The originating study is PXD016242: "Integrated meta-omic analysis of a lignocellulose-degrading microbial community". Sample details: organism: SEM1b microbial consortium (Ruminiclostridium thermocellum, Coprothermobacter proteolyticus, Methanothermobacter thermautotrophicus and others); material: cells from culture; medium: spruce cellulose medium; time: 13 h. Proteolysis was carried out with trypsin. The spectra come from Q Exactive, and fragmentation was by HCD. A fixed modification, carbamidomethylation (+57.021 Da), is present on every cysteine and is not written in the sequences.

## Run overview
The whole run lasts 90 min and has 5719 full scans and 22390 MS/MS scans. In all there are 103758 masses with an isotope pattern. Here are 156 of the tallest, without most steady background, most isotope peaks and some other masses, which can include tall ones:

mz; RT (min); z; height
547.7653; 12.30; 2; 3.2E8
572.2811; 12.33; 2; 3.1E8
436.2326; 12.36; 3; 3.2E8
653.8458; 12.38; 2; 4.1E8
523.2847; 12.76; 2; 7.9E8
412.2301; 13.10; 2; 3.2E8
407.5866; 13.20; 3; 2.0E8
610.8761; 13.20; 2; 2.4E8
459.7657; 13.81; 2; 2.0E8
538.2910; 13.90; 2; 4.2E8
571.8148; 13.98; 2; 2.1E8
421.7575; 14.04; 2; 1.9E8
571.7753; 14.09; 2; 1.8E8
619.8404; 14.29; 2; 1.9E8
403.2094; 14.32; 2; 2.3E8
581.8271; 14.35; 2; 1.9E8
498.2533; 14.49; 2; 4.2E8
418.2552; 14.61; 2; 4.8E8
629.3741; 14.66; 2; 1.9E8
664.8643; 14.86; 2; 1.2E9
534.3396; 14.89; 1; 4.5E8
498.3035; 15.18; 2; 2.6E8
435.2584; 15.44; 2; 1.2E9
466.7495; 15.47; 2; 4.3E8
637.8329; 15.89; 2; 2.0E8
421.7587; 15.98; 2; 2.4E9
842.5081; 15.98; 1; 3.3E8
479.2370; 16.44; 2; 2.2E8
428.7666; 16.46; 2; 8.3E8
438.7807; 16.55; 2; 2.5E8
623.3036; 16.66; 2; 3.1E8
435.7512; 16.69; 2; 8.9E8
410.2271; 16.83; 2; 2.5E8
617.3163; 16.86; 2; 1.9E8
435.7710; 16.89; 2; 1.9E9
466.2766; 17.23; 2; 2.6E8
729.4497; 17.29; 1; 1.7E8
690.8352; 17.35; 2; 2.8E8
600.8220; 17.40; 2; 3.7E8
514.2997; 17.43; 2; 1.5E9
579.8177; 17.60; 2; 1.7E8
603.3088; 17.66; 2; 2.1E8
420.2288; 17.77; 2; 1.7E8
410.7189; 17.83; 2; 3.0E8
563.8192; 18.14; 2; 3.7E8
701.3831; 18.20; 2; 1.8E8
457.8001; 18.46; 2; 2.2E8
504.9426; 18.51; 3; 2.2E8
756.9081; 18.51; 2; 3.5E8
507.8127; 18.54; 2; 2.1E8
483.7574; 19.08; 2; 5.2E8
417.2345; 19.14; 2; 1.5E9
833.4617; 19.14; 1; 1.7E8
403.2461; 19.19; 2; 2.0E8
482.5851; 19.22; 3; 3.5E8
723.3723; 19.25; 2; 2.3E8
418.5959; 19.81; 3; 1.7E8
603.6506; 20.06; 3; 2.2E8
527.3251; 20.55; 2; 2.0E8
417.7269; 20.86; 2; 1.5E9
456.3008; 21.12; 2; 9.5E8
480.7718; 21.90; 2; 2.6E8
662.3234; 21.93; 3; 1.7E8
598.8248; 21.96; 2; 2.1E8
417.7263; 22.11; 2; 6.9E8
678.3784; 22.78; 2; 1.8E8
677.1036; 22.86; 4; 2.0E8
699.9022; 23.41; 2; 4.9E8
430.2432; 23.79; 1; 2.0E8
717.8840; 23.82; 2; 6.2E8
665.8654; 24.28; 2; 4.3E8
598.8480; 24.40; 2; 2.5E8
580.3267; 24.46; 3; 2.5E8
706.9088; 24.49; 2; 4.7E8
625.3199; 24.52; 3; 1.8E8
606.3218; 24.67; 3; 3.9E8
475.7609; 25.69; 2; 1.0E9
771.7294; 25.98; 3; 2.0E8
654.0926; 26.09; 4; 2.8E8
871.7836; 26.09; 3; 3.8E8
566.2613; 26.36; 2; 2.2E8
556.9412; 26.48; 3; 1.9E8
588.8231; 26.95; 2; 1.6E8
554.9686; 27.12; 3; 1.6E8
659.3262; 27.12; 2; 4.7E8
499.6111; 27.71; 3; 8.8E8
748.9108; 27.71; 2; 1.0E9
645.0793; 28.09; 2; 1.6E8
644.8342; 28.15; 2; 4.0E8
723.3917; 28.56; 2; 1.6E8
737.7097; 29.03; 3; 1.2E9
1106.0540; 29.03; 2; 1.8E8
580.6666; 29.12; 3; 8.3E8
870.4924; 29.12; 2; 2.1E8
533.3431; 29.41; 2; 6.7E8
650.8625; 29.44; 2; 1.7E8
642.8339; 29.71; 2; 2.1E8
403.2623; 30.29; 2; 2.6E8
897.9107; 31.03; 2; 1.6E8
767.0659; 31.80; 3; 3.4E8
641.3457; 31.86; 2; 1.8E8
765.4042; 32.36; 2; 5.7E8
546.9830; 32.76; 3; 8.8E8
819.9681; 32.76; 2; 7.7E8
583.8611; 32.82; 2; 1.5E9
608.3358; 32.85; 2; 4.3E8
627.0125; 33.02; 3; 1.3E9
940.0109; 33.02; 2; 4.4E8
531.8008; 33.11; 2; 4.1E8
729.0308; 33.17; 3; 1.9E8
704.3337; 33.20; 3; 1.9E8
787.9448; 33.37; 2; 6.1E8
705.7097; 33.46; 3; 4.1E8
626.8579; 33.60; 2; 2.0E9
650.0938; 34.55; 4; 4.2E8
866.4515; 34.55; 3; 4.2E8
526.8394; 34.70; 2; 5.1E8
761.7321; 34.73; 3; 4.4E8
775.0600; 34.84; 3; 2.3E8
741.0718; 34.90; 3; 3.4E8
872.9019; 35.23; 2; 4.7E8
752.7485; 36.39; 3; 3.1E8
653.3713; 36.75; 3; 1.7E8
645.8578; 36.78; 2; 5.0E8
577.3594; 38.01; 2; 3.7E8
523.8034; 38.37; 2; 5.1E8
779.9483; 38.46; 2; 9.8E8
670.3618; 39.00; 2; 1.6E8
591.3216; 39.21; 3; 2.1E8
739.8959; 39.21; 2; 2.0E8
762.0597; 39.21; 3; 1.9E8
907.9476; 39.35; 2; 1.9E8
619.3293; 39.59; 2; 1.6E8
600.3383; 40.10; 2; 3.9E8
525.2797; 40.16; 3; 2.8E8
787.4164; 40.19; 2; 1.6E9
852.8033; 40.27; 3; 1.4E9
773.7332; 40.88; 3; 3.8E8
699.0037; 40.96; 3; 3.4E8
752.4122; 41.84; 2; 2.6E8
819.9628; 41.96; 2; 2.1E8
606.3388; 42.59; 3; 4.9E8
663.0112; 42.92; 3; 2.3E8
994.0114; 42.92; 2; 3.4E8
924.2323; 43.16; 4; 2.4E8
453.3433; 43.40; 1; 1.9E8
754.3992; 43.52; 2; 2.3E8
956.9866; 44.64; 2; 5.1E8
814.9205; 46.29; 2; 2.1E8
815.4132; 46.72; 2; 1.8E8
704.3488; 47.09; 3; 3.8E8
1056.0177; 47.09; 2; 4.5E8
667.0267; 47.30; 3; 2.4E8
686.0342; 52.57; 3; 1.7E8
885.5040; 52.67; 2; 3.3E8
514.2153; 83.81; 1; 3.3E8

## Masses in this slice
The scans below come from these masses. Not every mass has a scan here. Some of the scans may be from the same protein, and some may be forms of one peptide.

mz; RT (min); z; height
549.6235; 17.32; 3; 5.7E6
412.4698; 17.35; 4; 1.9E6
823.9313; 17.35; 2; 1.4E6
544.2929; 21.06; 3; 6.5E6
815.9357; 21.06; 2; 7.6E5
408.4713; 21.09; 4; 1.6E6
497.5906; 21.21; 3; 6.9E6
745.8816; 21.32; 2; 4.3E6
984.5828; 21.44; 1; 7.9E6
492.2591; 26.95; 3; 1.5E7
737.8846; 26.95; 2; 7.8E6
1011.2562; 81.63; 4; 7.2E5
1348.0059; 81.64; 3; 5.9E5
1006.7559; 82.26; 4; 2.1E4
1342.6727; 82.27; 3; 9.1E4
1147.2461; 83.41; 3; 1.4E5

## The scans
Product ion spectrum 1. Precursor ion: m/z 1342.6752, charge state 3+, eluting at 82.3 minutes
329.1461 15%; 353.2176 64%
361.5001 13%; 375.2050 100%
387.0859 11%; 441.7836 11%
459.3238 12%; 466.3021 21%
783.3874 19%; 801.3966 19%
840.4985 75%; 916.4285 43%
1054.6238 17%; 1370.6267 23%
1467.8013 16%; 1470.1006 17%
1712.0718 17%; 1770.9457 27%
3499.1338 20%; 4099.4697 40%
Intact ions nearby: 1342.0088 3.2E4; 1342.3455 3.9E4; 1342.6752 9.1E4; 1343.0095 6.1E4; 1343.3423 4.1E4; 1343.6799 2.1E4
Labelled peaks: 375.2050 y_3, 840.4985 y_8, 1054.6238 y_10, 1770.9457 y_16, 801.3966 b_7, 916.4285 b_8, 1370.6267 b_12, 783.3874 b_7-H2O, 329.1461 int(AEQ), 353.2176 int(LPAA), 466.3021 int(PAALI)
Candidate: VEEDKTVDPEEVAEQLDDIVGTFYTFTLPAALIPMK selected as M+2 [60%]

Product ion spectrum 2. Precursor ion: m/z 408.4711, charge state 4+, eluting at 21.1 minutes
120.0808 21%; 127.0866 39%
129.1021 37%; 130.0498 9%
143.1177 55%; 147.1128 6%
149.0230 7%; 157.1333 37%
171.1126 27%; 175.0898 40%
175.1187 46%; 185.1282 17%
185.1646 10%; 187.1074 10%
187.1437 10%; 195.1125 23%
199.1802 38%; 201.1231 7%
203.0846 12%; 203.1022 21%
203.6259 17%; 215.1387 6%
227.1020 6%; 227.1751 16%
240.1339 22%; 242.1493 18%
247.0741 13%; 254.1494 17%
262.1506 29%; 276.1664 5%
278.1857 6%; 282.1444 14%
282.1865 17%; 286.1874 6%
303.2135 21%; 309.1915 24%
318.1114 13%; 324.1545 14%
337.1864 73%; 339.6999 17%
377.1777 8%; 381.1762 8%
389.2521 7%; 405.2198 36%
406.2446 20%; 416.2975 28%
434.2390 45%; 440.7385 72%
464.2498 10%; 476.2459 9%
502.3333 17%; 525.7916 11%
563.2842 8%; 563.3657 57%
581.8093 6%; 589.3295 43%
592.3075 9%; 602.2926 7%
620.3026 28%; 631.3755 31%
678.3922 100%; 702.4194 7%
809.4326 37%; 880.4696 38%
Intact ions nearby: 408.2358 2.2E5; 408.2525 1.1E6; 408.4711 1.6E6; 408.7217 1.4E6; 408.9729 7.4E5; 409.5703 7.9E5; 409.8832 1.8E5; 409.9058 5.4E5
Labelled peaks: 175.1187 y_1, 303.2135 y_2, 416.2975 y_3, 563.3657 y_4, 282.1865 y_4++, 678.3922 y_5, 339.6999 y_5++, 809.4326 y_6, 405.2198 y_6++, 880.4696 y_7, 440.7385 y_7++, 525.7916 y_9++, 286.1874 y_2-NH3, 240.1339 b_2-H2O, 337.1864 b_3-H2O, 434.2390 b_4-H2O, 563.2842 b_5-H2O, 282.1444 b_5-H2O++, 620.3026 b_6-H2O, 143.1177 int(GL-CO), 157.1333 int(LA-CO), 171.1126 int(GL), 175.0898 int(AM-CO), 185.1282 int(LA), 195.1125 int(PP), 203.0846 int(AM), 227.1020 int(PE), 242.1493 int(GLA), 247.0741 int(MD), 318.1114 int(AMD), 324.1545 int(PPE), 381.1762 int(PPEG), 389.2521 int(FIK), 120.0808 imm F
Candidate: EKPPEGLAMDFIKR [99%]

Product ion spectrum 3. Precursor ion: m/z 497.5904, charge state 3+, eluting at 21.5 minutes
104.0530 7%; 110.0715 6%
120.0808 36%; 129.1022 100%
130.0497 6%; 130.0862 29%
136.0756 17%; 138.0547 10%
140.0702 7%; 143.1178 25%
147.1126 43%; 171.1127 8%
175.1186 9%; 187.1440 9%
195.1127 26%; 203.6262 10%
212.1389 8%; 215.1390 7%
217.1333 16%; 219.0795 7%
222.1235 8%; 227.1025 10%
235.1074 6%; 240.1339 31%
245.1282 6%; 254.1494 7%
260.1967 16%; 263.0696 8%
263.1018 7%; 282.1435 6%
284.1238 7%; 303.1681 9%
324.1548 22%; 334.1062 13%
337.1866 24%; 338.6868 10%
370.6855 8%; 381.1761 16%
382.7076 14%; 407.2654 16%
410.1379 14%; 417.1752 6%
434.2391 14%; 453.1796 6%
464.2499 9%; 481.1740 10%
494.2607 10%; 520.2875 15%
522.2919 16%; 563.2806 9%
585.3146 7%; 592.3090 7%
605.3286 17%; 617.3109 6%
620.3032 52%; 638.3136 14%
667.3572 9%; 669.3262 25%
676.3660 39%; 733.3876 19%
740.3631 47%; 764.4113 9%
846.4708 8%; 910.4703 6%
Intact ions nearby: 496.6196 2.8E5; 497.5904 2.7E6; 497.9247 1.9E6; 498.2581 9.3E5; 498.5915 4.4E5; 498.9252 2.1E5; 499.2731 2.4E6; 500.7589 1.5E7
Relative to scan 2, this peptide measures about 140.11 Da lighter. Moved by the same mass, divided by the ion's charge: scan 2's y_6 to 669.3262 (y_5 here), y_7 to 740.3631 (y_6 here), y_7++ to 370.6855 (y_6++ here).
Labelled peaks: 147.1126 y_1, 260.1967 y_2, 407.2654 y_3, 522.2919 y_4, 669.3262 y_5, 740.3631 y_6, 370.6855 y_6++, 910.4703 y_8, 617.3109 y_11++, 638.3136 b_6, 129.1022 y_1-H2O, 130.0862 y_1-NH3, 605.3286 y_5-CH4SO, 676.3660 y_6-CH4SO, 338.6868 y_6-CH4SO++, 846.4708 y_8-CH4SO, 585.3146 y_11-CH4SO++, 240.1339 b_2-H2O, 337.1866 b_3-H2O, 434.2391 b_4-H2O, 563.2806 b_5-H2O, 282.1435 b_5-H2O++, 620.3032 b_6-H2O, 733.3876 b_7-H2O, 143.1178 int(GL-CO), 171.1127 int(GL), 195.1127 int(PP), 219.0795 int(AM(+15.99)), 227.1025 int(PE), 235.1074 int(DF-CO), 263.0696 int(M(+15.99)D), 263.1018 int(DF), 284.1238 int(PEG), 324.1548 int(PPE), 334.1062 int(AM(+15.99)D), 381.1761 int(PPEG), 410.1379 int(M(+15.99)DF), 481.1740 int(AM(+15.99)DF), 494.2607 int(PPEGL), 104.0530 imm M, 120.0808 imm F
Candidate: EKPPEGLAM(+15.99)DFIK [99%]

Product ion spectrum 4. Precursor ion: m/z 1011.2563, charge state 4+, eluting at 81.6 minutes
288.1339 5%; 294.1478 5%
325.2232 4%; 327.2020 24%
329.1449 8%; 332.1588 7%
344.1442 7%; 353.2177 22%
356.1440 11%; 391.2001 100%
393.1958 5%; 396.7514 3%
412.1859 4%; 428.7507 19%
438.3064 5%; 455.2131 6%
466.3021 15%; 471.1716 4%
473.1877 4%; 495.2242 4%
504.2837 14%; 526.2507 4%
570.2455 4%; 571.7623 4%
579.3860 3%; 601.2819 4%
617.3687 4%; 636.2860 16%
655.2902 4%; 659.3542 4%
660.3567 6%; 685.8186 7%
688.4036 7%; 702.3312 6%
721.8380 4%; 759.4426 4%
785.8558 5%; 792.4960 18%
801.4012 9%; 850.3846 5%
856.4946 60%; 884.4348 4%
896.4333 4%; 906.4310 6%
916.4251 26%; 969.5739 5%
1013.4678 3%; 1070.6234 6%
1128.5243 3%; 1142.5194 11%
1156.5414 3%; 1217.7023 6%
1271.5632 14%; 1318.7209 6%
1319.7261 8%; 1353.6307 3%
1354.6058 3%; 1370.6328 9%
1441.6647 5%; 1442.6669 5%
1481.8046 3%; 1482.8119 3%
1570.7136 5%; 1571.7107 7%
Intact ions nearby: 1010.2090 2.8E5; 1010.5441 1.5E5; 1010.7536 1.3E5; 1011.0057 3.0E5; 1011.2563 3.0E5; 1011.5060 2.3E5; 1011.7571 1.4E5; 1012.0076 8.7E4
Labelled peaks: 294.1478 y_2, 391.2001 y_3, 504.2837 y_4, 617.3687 y_5, 688.4036 y_6, 759.4426 y_7, 856.4946 y_8, 428.7507 y_8++, 969.5739 y_9, 1070.6234 y_10, 1217.7023 y_11, 1481.8046 y_13, 473.1877 b_4, 601.2819 b_5, 702.3312 b_6, 801.4012 b_7, 916.4251 b_8, 1013.4678 b_9, 1142.5194 b_10, 571.7623 b_10++, 1271.5632 b_11, 636.2860 b_11++, 1370.6328 b_12, 685.8186 b_12++, 1441.6647 b_13, 1570.7136 b_14, 785.8558 b_14++, 906.4310 b_16++, 327.2020 y_3-CH4SO, 792.4960 y_8-CH4SO, 396.7514 y_8-CH4SO++, 329.1449 int(AEQ), 344.1442 int(LDD), 353.2177 int(LPAA), 356.1440 int(PEE), 412.1859 int(TFY), 455.2131 int(PEEV), 466.3021 int(PAALI), 471.1716 int(DPEE), 526.2507 int(PEEVA), 655.2902 int(PEEVAE), 1442.6669 b_13 isotope, 1482.8119 y_13 isotope, 1571.7107 b_14 isotope
Candidate: VEEDKTVDPEEVAEQLDDIVGTFYTFTLPAALIPM(+15.99)K selected as M+2 [95%]

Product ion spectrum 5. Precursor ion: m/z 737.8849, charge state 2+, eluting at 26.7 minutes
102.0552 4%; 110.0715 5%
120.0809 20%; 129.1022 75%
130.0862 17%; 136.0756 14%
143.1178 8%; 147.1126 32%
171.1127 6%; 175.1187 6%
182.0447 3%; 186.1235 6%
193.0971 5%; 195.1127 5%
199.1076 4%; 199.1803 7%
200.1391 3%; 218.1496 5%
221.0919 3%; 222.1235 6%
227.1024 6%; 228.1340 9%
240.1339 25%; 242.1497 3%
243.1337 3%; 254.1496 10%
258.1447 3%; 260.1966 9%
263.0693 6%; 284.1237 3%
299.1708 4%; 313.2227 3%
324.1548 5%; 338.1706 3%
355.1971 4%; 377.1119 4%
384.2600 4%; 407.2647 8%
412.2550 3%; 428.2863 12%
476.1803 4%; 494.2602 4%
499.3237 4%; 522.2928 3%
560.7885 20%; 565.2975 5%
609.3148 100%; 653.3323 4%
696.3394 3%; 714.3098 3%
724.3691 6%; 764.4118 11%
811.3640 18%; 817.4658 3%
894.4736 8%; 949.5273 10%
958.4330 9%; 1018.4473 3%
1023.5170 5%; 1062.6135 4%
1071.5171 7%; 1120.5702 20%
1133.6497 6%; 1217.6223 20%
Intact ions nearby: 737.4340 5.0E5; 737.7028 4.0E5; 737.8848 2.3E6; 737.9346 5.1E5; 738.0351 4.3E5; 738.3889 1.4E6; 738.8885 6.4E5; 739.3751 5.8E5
Against scan 3, the neutral mass is about 15.99 Da lighter. Shared peaks include scan 3's y_1, y_2, y_3 and y_4. Shifted by that mass, divided by the ion's charge: that scan's y_5 to 653.3323, y_6 to 724.3691, y_8 to 894.4736, y_11++ to 609.3148.
Labelled peaks: 147.1126 y_1, 260.1966 y_2, 407.2647 y_3, 522.2928 y_4, 653.3323 y_5, 724.3691 y_6, 894.4736 y_8, 1023.5170 y_9, 1120.5702 y_10, 560.7885 y_10++, 1217.6223 y_11, 609.3148 y_11++, 258.1447 b_2, 355.1971 b_3, 129.1022 y_1-H2O, 130.0862 y_1-NH3, 240.1339 b_2-H2O, 338.1706 b_3-NH3, 102.0552 a_1, 143.1178 int(GL-CO), 171.1127 int(GL), 195.1127 int(PP), 199.1076 int(PE-CO), 227.1024 int(PE), 242.1497 int(GLA), 284.1237 int(PEG), 324.1548 int(PPE), 494.2602 int(PPEGL), 565.2975 int(PPEGLA), 120.0809 imm F
Candidate: EKPPEGLAMDFIK [99%]

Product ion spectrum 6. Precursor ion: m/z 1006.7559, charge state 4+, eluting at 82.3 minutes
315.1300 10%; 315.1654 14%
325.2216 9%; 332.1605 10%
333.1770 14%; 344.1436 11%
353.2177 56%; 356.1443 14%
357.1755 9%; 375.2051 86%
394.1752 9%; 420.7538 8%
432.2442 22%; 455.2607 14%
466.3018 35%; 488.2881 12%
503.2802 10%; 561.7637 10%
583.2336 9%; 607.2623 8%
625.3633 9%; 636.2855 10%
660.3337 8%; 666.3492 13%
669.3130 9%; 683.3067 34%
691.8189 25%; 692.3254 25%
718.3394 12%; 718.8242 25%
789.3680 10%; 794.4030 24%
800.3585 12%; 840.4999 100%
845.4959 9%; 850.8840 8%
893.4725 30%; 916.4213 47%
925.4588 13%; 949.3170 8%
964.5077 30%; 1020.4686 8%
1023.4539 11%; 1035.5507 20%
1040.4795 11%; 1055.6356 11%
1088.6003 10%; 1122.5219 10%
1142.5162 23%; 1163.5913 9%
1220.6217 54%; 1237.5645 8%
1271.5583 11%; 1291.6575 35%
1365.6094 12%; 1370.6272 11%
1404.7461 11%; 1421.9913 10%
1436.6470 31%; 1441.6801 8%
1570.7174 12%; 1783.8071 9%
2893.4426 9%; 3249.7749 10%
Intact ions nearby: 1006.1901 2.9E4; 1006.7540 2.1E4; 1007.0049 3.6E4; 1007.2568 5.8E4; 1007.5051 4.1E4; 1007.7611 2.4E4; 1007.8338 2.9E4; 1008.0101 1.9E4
Labelled peaks: 375.2051 y_3, 488.2881 y_4, 840.4999 y_8, 420.7538 y_8++, 916.4213 b_8, 1142.5162 b_10, 1271.5583 b_11, 636.2855 b_11++, 1370.6272 b_12, 1441.6801 b_13, 1570.7174 b_14, 344.1436 int(LDD), 353.2177 int(LPAA), 356.1443 int(PEE), 357.1755 int(QLD), 466.3018 int(PAALI)
Candidate: VEEDKTVDPEEVAEQLDDIVGTFYTFTLPAALIPMK [90%]

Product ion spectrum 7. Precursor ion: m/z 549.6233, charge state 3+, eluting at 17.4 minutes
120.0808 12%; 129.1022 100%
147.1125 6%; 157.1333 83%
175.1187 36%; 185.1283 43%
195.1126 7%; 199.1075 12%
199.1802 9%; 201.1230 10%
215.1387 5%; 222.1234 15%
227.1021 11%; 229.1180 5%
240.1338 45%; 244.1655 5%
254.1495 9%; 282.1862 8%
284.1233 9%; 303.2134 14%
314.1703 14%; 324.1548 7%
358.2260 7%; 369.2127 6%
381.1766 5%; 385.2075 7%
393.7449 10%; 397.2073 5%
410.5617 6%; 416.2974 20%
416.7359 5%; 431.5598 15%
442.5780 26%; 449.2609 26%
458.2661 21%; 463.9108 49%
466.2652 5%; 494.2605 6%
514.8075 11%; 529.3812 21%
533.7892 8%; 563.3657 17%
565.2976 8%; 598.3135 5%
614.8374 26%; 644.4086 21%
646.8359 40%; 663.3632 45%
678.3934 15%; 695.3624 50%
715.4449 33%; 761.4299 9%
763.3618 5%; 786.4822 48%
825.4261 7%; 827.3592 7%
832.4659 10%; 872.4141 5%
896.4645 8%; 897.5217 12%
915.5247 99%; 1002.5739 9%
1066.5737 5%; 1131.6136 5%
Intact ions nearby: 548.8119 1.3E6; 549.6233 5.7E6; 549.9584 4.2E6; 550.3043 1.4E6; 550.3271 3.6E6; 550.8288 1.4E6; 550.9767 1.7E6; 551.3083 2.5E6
Compared with scan 2, this peptide measures about 15.99 Da heavier. Recurring here: scan 2's y_1, y_2, y_3, y_4, y_4++ and y_5. Shifted by that mass, divided by the ion's charge: scan 2's y_6 to 825.4261, y_7 to 896.4645, y_9++ to 533.7892.
Labelled peaks: 175.1187 y_1, 303.2134 y_2, 416.2974 y_3, 563.3657 y_4, 282.1862 y_4++, 678.3934 y_5, 825.4261 y_6, 896.4645 y_7, 1066.5737 y_9, 533.7892 y_9++, 598.3135 y_10++, 646.8359 y_11++, 431.5598 y_11+++, 695.3624 y_12++, 463.9108 y_12+++, 761.4299 y_6-CH4SO, 832.4659 y_7-CH4SO, 1002.5739 y_9-CH4SO, 1131.6136 y_10-CH4SO, 614.8374 y_11-CH4SO++, 663.3632 y_12-CH4SO++, 240.1338 b_2-H2O, 284.1233 int(PEG), 324.1548 int(PPE), 381.1766 int(PPEG), 397.2073 int(PEGL), 494.2605 int(PPEGL), 565.2976 int(PPEGLA), 120.0808 imm F
Candidate: EKPPEGLAM(+15.99)DFIKR [99%]
Likely co-fragmented peptide: AIEAADILKR, charge 2, m/z 550.33; its peaks: 185.1283 b_2, 314.1703 b_3, 385.2075 b_4, 529.3812 y_4, 644.4086 y_5, 715.4449 y_6, 786.4822 y_7, 915.5247 y_8

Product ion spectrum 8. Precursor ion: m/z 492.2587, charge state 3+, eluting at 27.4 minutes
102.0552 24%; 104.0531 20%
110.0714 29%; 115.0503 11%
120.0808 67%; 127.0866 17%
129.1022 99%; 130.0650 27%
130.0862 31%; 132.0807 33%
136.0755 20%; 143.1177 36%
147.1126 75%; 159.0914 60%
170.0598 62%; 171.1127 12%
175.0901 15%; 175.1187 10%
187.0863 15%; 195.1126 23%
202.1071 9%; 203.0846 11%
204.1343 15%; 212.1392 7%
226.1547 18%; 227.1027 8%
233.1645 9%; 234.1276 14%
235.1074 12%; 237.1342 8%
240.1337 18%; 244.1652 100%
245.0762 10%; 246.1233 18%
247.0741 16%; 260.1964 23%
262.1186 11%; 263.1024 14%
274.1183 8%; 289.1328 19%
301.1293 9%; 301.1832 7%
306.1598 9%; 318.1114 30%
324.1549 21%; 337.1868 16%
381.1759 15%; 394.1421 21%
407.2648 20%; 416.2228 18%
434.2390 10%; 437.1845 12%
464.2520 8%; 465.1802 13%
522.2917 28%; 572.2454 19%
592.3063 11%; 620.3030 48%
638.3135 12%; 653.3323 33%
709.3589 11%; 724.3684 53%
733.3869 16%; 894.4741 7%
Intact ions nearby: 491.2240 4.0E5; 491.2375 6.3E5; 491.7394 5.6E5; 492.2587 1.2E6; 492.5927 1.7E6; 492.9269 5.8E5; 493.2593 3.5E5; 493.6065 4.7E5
The same neutral mass as scan 5, in a different charge state. The peaks in common include scan 5's y_1, y_2, y_3, y_4, y_5, y_6 and y_8.
Labelled peaks: 147.1126 y_1, 260.1964 y_2, 407.2648 y_3, 204.1343 y_3++, 522.2917 y_4, 653.3323 y_5, 724.3684 y_6, 894.4741 y_8, 638.3135 b_6, 129.1022 y_1-H2O, 130.0862 y_1-NH3, 240.1337 b_2-H2O, 337.1868 b_3-H2O, 434.2390 b_4-H2O, 620.3030 b_6-H2O, 733.3869 b_7-H2O, 102.0552 a_1, 318.1114 int(AMD), 324.1549 int(PPE), 381.1759 int(PPEG), 394.1421 int(MDF), 465.1802 int(AMDF), 104.0531 imm M, 120.0808 imm F
Candidate: EKPPEGLAMDFIK [99%]

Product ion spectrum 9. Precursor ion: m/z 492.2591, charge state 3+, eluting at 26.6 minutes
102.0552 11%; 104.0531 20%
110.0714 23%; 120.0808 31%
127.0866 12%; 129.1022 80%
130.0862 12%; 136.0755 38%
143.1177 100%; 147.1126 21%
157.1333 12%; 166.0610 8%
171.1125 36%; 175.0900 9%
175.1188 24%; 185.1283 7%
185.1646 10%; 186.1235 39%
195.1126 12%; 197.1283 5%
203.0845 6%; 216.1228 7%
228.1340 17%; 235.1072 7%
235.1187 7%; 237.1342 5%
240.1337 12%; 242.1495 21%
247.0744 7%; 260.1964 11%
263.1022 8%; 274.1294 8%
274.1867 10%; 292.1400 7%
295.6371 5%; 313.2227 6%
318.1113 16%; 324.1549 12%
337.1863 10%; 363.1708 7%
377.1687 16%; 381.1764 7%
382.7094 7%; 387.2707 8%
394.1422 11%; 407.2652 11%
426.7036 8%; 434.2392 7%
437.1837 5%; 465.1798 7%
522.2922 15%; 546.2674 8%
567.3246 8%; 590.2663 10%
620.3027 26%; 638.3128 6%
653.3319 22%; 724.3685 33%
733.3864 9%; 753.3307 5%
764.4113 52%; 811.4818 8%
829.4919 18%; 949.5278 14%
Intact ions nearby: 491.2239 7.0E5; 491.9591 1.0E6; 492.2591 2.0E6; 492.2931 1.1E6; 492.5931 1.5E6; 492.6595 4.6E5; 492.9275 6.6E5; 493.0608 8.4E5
The same neutral mass as scan 5, at another charge and at about the same time. Shared peaks include scan 5's y_1, y_2, y_3, y_4, y_5 and y_6.
Labelled peaks: 147.1126 y_1, 260.1964 y_2, 407.2652 y_3, 522.2922 y_4, 653.3319 y_5, 724.3685 y_6, 638.3128 b_6, 129.1022 y_1-H2O, 130.0862 y_1-NH3, 240.1337 b_2-H2O, 337.1863 b_3-H2O, 434.2392 b_4-H2O, 620.3027 b_6-H2O, 733.3864 b_7-H2O, 102.0552 a_1, 242.1495 int(GLA), 318.1113 int(AMD), 324.1549 int(PPE), 381.1764 int(PPEG), 394.1422 int(MDF), 465.1798 int(AMDF), 104.0531 imm M, 120.0808 imm F
Candidate: EKPPEGLAMDFIK [99%]

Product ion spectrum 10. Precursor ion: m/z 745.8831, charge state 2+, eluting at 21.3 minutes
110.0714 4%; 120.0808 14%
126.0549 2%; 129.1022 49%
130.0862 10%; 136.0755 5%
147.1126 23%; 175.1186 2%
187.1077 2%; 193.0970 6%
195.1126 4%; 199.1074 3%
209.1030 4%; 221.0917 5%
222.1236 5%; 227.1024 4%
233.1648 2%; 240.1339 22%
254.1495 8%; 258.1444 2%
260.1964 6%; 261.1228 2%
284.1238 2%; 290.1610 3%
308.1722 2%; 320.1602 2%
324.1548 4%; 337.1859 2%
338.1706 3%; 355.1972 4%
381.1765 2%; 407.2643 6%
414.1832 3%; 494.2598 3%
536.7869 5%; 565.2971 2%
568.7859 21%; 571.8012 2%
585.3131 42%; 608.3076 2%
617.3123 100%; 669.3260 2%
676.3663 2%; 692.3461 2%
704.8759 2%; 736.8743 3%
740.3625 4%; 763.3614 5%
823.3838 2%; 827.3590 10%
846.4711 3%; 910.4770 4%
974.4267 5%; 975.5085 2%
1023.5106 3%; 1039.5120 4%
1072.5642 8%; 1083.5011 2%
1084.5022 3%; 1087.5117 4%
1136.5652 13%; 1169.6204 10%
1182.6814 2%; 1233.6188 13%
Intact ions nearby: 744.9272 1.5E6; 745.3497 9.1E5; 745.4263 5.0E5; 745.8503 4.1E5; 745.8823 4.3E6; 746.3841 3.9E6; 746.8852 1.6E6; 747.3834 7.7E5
The same neutral mass as scan 3, at another charge and at about the same time. The peaks in common include scan 3's y_1, y_2, y_3, y_5, y_6, y_8 and y_11++.
Labelled peaks: 147.1126 y_1, 260.1964 y_2, 407.2643 y_3, 669.3260 y_5, 740.3625 y_6, 910.4770 y_8, 1039.5120 y_9, 1136.5652 y_10, 568.7859 y_10++, 1233.6188 y_11, 617.3123 y_11++, 258.1444 b_2, 355.1972 b_3, 1084.5022 b_10, 129.1022 y_1-H2O, 130.0862 y_1-NH3, 676.3663 y_6-CH4SO, 846.4711 y_8-CH4SO, 975.5085 y_9-CH4SO, 1072.5642 y_10-CH4SO, 536.7869 y_10-CH4SO++, 1169.6204 y_11-CH4SO, 585.3131 y_11-CH4SO++, 608.3076 y_11-H2O++, 240.1339 b_2-H2O, 337.1859 b_3-H2O, 338.1706 b_3-NH3, 736.8743 prec-H2O++, 195.1126 int(PP), 199.1074 int(PE-CO), 227.1024 int(PE), 284.1238 int(PEG), 324.1548 int(PPE), 381.1765 int(PPEG), 494.2598 int(PPEGL), 565.2971 int(PPEGLA), 120.0808 imm F
Candidate: EKPPEGLAM(+15.99)DFIK [99%]

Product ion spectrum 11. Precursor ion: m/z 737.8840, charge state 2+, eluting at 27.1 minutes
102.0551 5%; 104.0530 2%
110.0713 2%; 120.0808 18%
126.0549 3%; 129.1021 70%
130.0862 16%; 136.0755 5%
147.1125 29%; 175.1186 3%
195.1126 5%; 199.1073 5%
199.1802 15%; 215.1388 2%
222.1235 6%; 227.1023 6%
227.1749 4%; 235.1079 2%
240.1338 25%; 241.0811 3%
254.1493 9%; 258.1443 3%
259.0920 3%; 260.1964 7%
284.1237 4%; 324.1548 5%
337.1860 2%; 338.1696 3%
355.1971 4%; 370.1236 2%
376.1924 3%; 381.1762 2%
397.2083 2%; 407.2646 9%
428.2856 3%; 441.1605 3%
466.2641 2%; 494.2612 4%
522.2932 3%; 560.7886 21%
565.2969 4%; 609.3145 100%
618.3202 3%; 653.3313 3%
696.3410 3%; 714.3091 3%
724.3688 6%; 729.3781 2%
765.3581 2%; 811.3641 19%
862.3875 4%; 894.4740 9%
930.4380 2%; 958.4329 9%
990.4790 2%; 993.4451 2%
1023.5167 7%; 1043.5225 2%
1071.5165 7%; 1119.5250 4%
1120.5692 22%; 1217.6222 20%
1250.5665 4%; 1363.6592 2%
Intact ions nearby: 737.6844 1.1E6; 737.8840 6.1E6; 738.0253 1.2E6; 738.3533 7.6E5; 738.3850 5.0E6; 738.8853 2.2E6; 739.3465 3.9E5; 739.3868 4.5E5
Same neutral mass as scan 8, in a different charge state and at about the same time. The peaks in common include that scan's y_1, y_2, y_3, y_4, y_5, y_6 and y_8.
Labelled peaks: 147.1125 y_1, 260.1964 y_2, 407.2646 y_3, 522.2932 y_4, 653.3313 y_5, 724.3688 y_6, 894.4740 y_8, 1023.5167 y_9, 1120.5692 y_10, 560.7886 y_10++, 1217.6222 y_11, 609.3145 y_11++, 258.1443 b_2, 355.1971 b_3, 129.1021 y_1-H2O, 130.0862 y_1-NH3, 240.1338 b_2-H2O, 337.1860 b_3-H2O, 338.1696 b_3-NH3, 102.0551 a_1, 195.1126 int(PP), 199.1073 int(PE-CO), 227.1023 int(PE), 284.1237 int(PEG), 324.1548 int(PPE), 381.1762 int(PPEG), 397.2083 int(PEGL), 494.2612 int(PPEGL), 565.2969 int(PPEGLA), 104.0530 imm M, 120.0808 imm F
Candidate: EKPPEGLAMDFIK [99%]

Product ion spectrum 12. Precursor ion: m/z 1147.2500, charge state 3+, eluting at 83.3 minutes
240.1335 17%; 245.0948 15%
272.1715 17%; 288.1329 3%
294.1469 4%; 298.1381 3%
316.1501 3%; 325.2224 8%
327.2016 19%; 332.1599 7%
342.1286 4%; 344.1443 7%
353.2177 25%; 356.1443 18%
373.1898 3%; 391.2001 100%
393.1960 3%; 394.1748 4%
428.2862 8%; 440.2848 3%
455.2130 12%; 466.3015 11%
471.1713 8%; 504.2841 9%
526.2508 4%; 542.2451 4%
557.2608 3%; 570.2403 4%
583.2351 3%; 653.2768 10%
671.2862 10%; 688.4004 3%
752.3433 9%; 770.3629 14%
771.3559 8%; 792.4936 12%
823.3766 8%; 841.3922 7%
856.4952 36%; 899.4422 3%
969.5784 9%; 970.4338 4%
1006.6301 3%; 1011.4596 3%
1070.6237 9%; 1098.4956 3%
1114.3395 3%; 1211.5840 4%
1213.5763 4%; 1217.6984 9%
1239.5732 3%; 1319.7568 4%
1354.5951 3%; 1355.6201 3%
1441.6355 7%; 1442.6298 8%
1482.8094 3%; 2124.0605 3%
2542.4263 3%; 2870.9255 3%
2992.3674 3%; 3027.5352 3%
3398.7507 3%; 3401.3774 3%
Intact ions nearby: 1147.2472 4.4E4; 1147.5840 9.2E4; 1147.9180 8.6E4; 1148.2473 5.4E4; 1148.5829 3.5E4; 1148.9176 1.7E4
Labelled peaks: 294.1469 y_2, 391.2001 y_3, 504.2841 y_4, 688.4004 y_6, 856.4952 y_8, 969.5784 y_9, 1070.6237 y_10, 1217.6984 y_11, 3027.5352 y_27, 316.1501 b_3, 542.2451 b_5, 671.2862 b_6, 770.3629 b_7, 841.3922 b_8, 970.4338 b_9, 1098.4956 b_10, 1211.5840 b_11, 1441.6355 b_13, 327.2016 y_3-CH4SO, 373.1898 y_3-H2O, 440.2848 y_4-CH4SO, 792.4936 y_8-CH4SO, 1006.6301 y_10-CH4SO, 298.1381 b_3-H2O, 653.2768 b_6-H2O, 752.3433 b_7-H2O, 823.3766 b_8-H2O, 240.1335 int(PAA), 245.0948 int(PM(+15.99)), 342.1286 int(DPE), 344.1443 int(LDD), 353.2177 int(LPAA), 356.1443 int(PEE), 455.2130 int(PEEV), 466.3015 int(PAALI), 471.1713 int(DPEE), 526.2508 int(PEEVA), 1442.6298 b_13 isotope
Candidate: TVDPEEVAEQLDDIVGTFYTFTLPAALIPM(+15.99)K [99%]

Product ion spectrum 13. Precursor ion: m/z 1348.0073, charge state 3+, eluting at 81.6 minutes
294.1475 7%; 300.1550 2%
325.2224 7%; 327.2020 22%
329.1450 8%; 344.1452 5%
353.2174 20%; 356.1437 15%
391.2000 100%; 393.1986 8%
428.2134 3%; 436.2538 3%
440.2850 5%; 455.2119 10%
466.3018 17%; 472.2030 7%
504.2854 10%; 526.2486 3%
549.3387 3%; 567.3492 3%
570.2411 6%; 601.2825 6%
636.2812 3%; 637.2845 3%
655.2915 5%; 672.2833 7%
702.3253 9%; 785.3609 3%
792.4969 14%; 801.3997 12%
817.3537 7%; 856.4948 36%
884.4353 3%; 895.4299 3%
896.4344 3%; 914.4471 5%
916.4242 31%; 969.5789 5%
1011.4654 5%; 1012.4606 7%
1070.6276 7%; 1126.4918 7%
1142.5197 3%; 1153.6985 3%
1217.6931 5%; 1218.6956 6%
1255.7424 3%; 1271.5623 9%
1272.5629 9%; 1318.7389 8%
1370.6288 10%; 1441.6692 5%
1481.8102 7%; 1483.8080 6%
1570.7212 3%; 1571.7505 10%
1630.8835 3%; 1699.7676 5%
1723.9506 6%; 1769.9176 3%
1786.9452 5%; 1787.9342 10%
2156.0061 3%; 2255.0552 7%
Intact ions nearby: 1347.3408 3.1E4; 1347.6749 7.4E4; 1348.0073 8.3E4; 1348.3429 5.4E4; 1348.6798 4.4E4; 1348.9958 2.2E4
Labelled peaks: 294.1475 y_2, 391.2000 y_3, 504.2854 y_4, 856.4948 y_8, 969.5789 y_9, 1070.6276 y_10, 1217.6931 y_11, 1318.7389 y_12, 1481.8102 y_13, 1786.9452 y_16, 601.2825 b_5, 702.3253 b_6, 801.3997 b_7, 916.4242 b_8, 1142.5197 b_10, 1271.5623 b_11, 636.2812 b_11++, 1370.6288 b_12, 1441.6692 b_13, 1570.7212 b_14, 327.2020 y_3-CH4SO, 440.2850 y_4-CH4SO, 792.4969 y_8-CH4SO, 1153.6985 y_11-CH4SO, 1769.9176 y_16-NH3, 1012.4606 b_18-H2O++, 300.1550 int(EVA), 329.1450 int(AEQ), 344.1452 int(LDD), 353.2174 int(LPAA), 356.1437 int(PEE), 428.2134 int(VAEQ), 455.2119 int(PEEV), 466.3018 int(PAALI), 472.2030 int(QLDD), 526.2486 int(PEEVA), 655.2915 int(PEEVAE), 1218.6956 y_11 isotope, 1272.5629 b_11 isotope, 1787.9342 y_16 isotope
Candidate: VEEDKTVDPEEVAEQLDDIVGTFYTFTLPAALIPM(+15.99)K selected as M+2 [80%] / VEEDKTVDPEEVAEQ(+0.98)LDDIVGTFYTFTLPAALIPM(+15.99)K selected as M+1 [15%]
Either deamidation, or the instrument picked a heavier isotope.

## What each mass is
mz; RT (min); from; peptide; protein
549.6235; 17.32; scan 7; EKPPEGLAM(+15.99)DFIKR; mvhG
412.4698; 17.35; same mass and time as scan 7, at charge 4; EKPPEGLAM(+15.99)DFIKR; mvhG
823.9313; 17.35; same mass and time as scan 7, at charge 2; EKPPEGLAM(+15.99)DFIKR; mvhG
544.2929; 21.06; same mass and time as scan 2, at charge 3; EKPPEGLAMDFIKR; mvhG
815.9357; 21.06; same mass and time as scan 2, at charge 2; EKPPEGLAMDFIKR; mvhG
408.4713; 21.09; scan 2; EKPPEGLAMDFIKR; mvhG
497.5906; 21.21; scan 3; EKPPEGLAM(+15.99)DFIK; mvhG
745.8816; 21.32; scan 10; EKPPEGLAM(+15.99)DFIK; mvhG
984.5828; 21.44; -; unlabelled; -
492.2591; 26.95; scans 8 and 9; EKPPEGLAMDFIK; mvhG
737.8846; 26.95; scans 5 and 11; EKPPEGLAMDFIK; mvhG
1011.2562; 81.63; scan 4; VEEDKTVDPEEVAEQLDDIVGTFYTFTLPAALIPM(+15.99)K selected as M+2; mvhG
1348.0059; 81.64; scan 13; VEEDKTVDPEEVAEQLDDIVGTFYTFTLPAALIPM(+15.99)K selected as M+2 (uncertain); mvhG
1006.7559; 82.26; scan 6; VEEDKTVDPEEVAEQLDDIVGTFYTFTLPAALIPMK; mvhG
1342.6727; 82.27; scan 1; VEEDKTVDPEEVAEQLDDIVGTFYTFTLPAALIPMK selected as M+2 (uncertain); mvhG, if the peptide is right
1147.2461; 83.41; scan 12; TVDPEEVAEQLDDIVGTFYTFTLPAALIPM(+15.99)K; mvhG

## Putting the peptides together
- Scans 2, 3, 4, 5, 6, 7, 8, 9, 10, 11, 12 and 13: 4 peptides of F420-non-reducing hydrogenase subunit G (mvhG, Q50782, Methanothermobacter thermautotrophicus). These scans cover residues 187-200 and 267-302 of its 308 residues. Scan 1 may belong here too.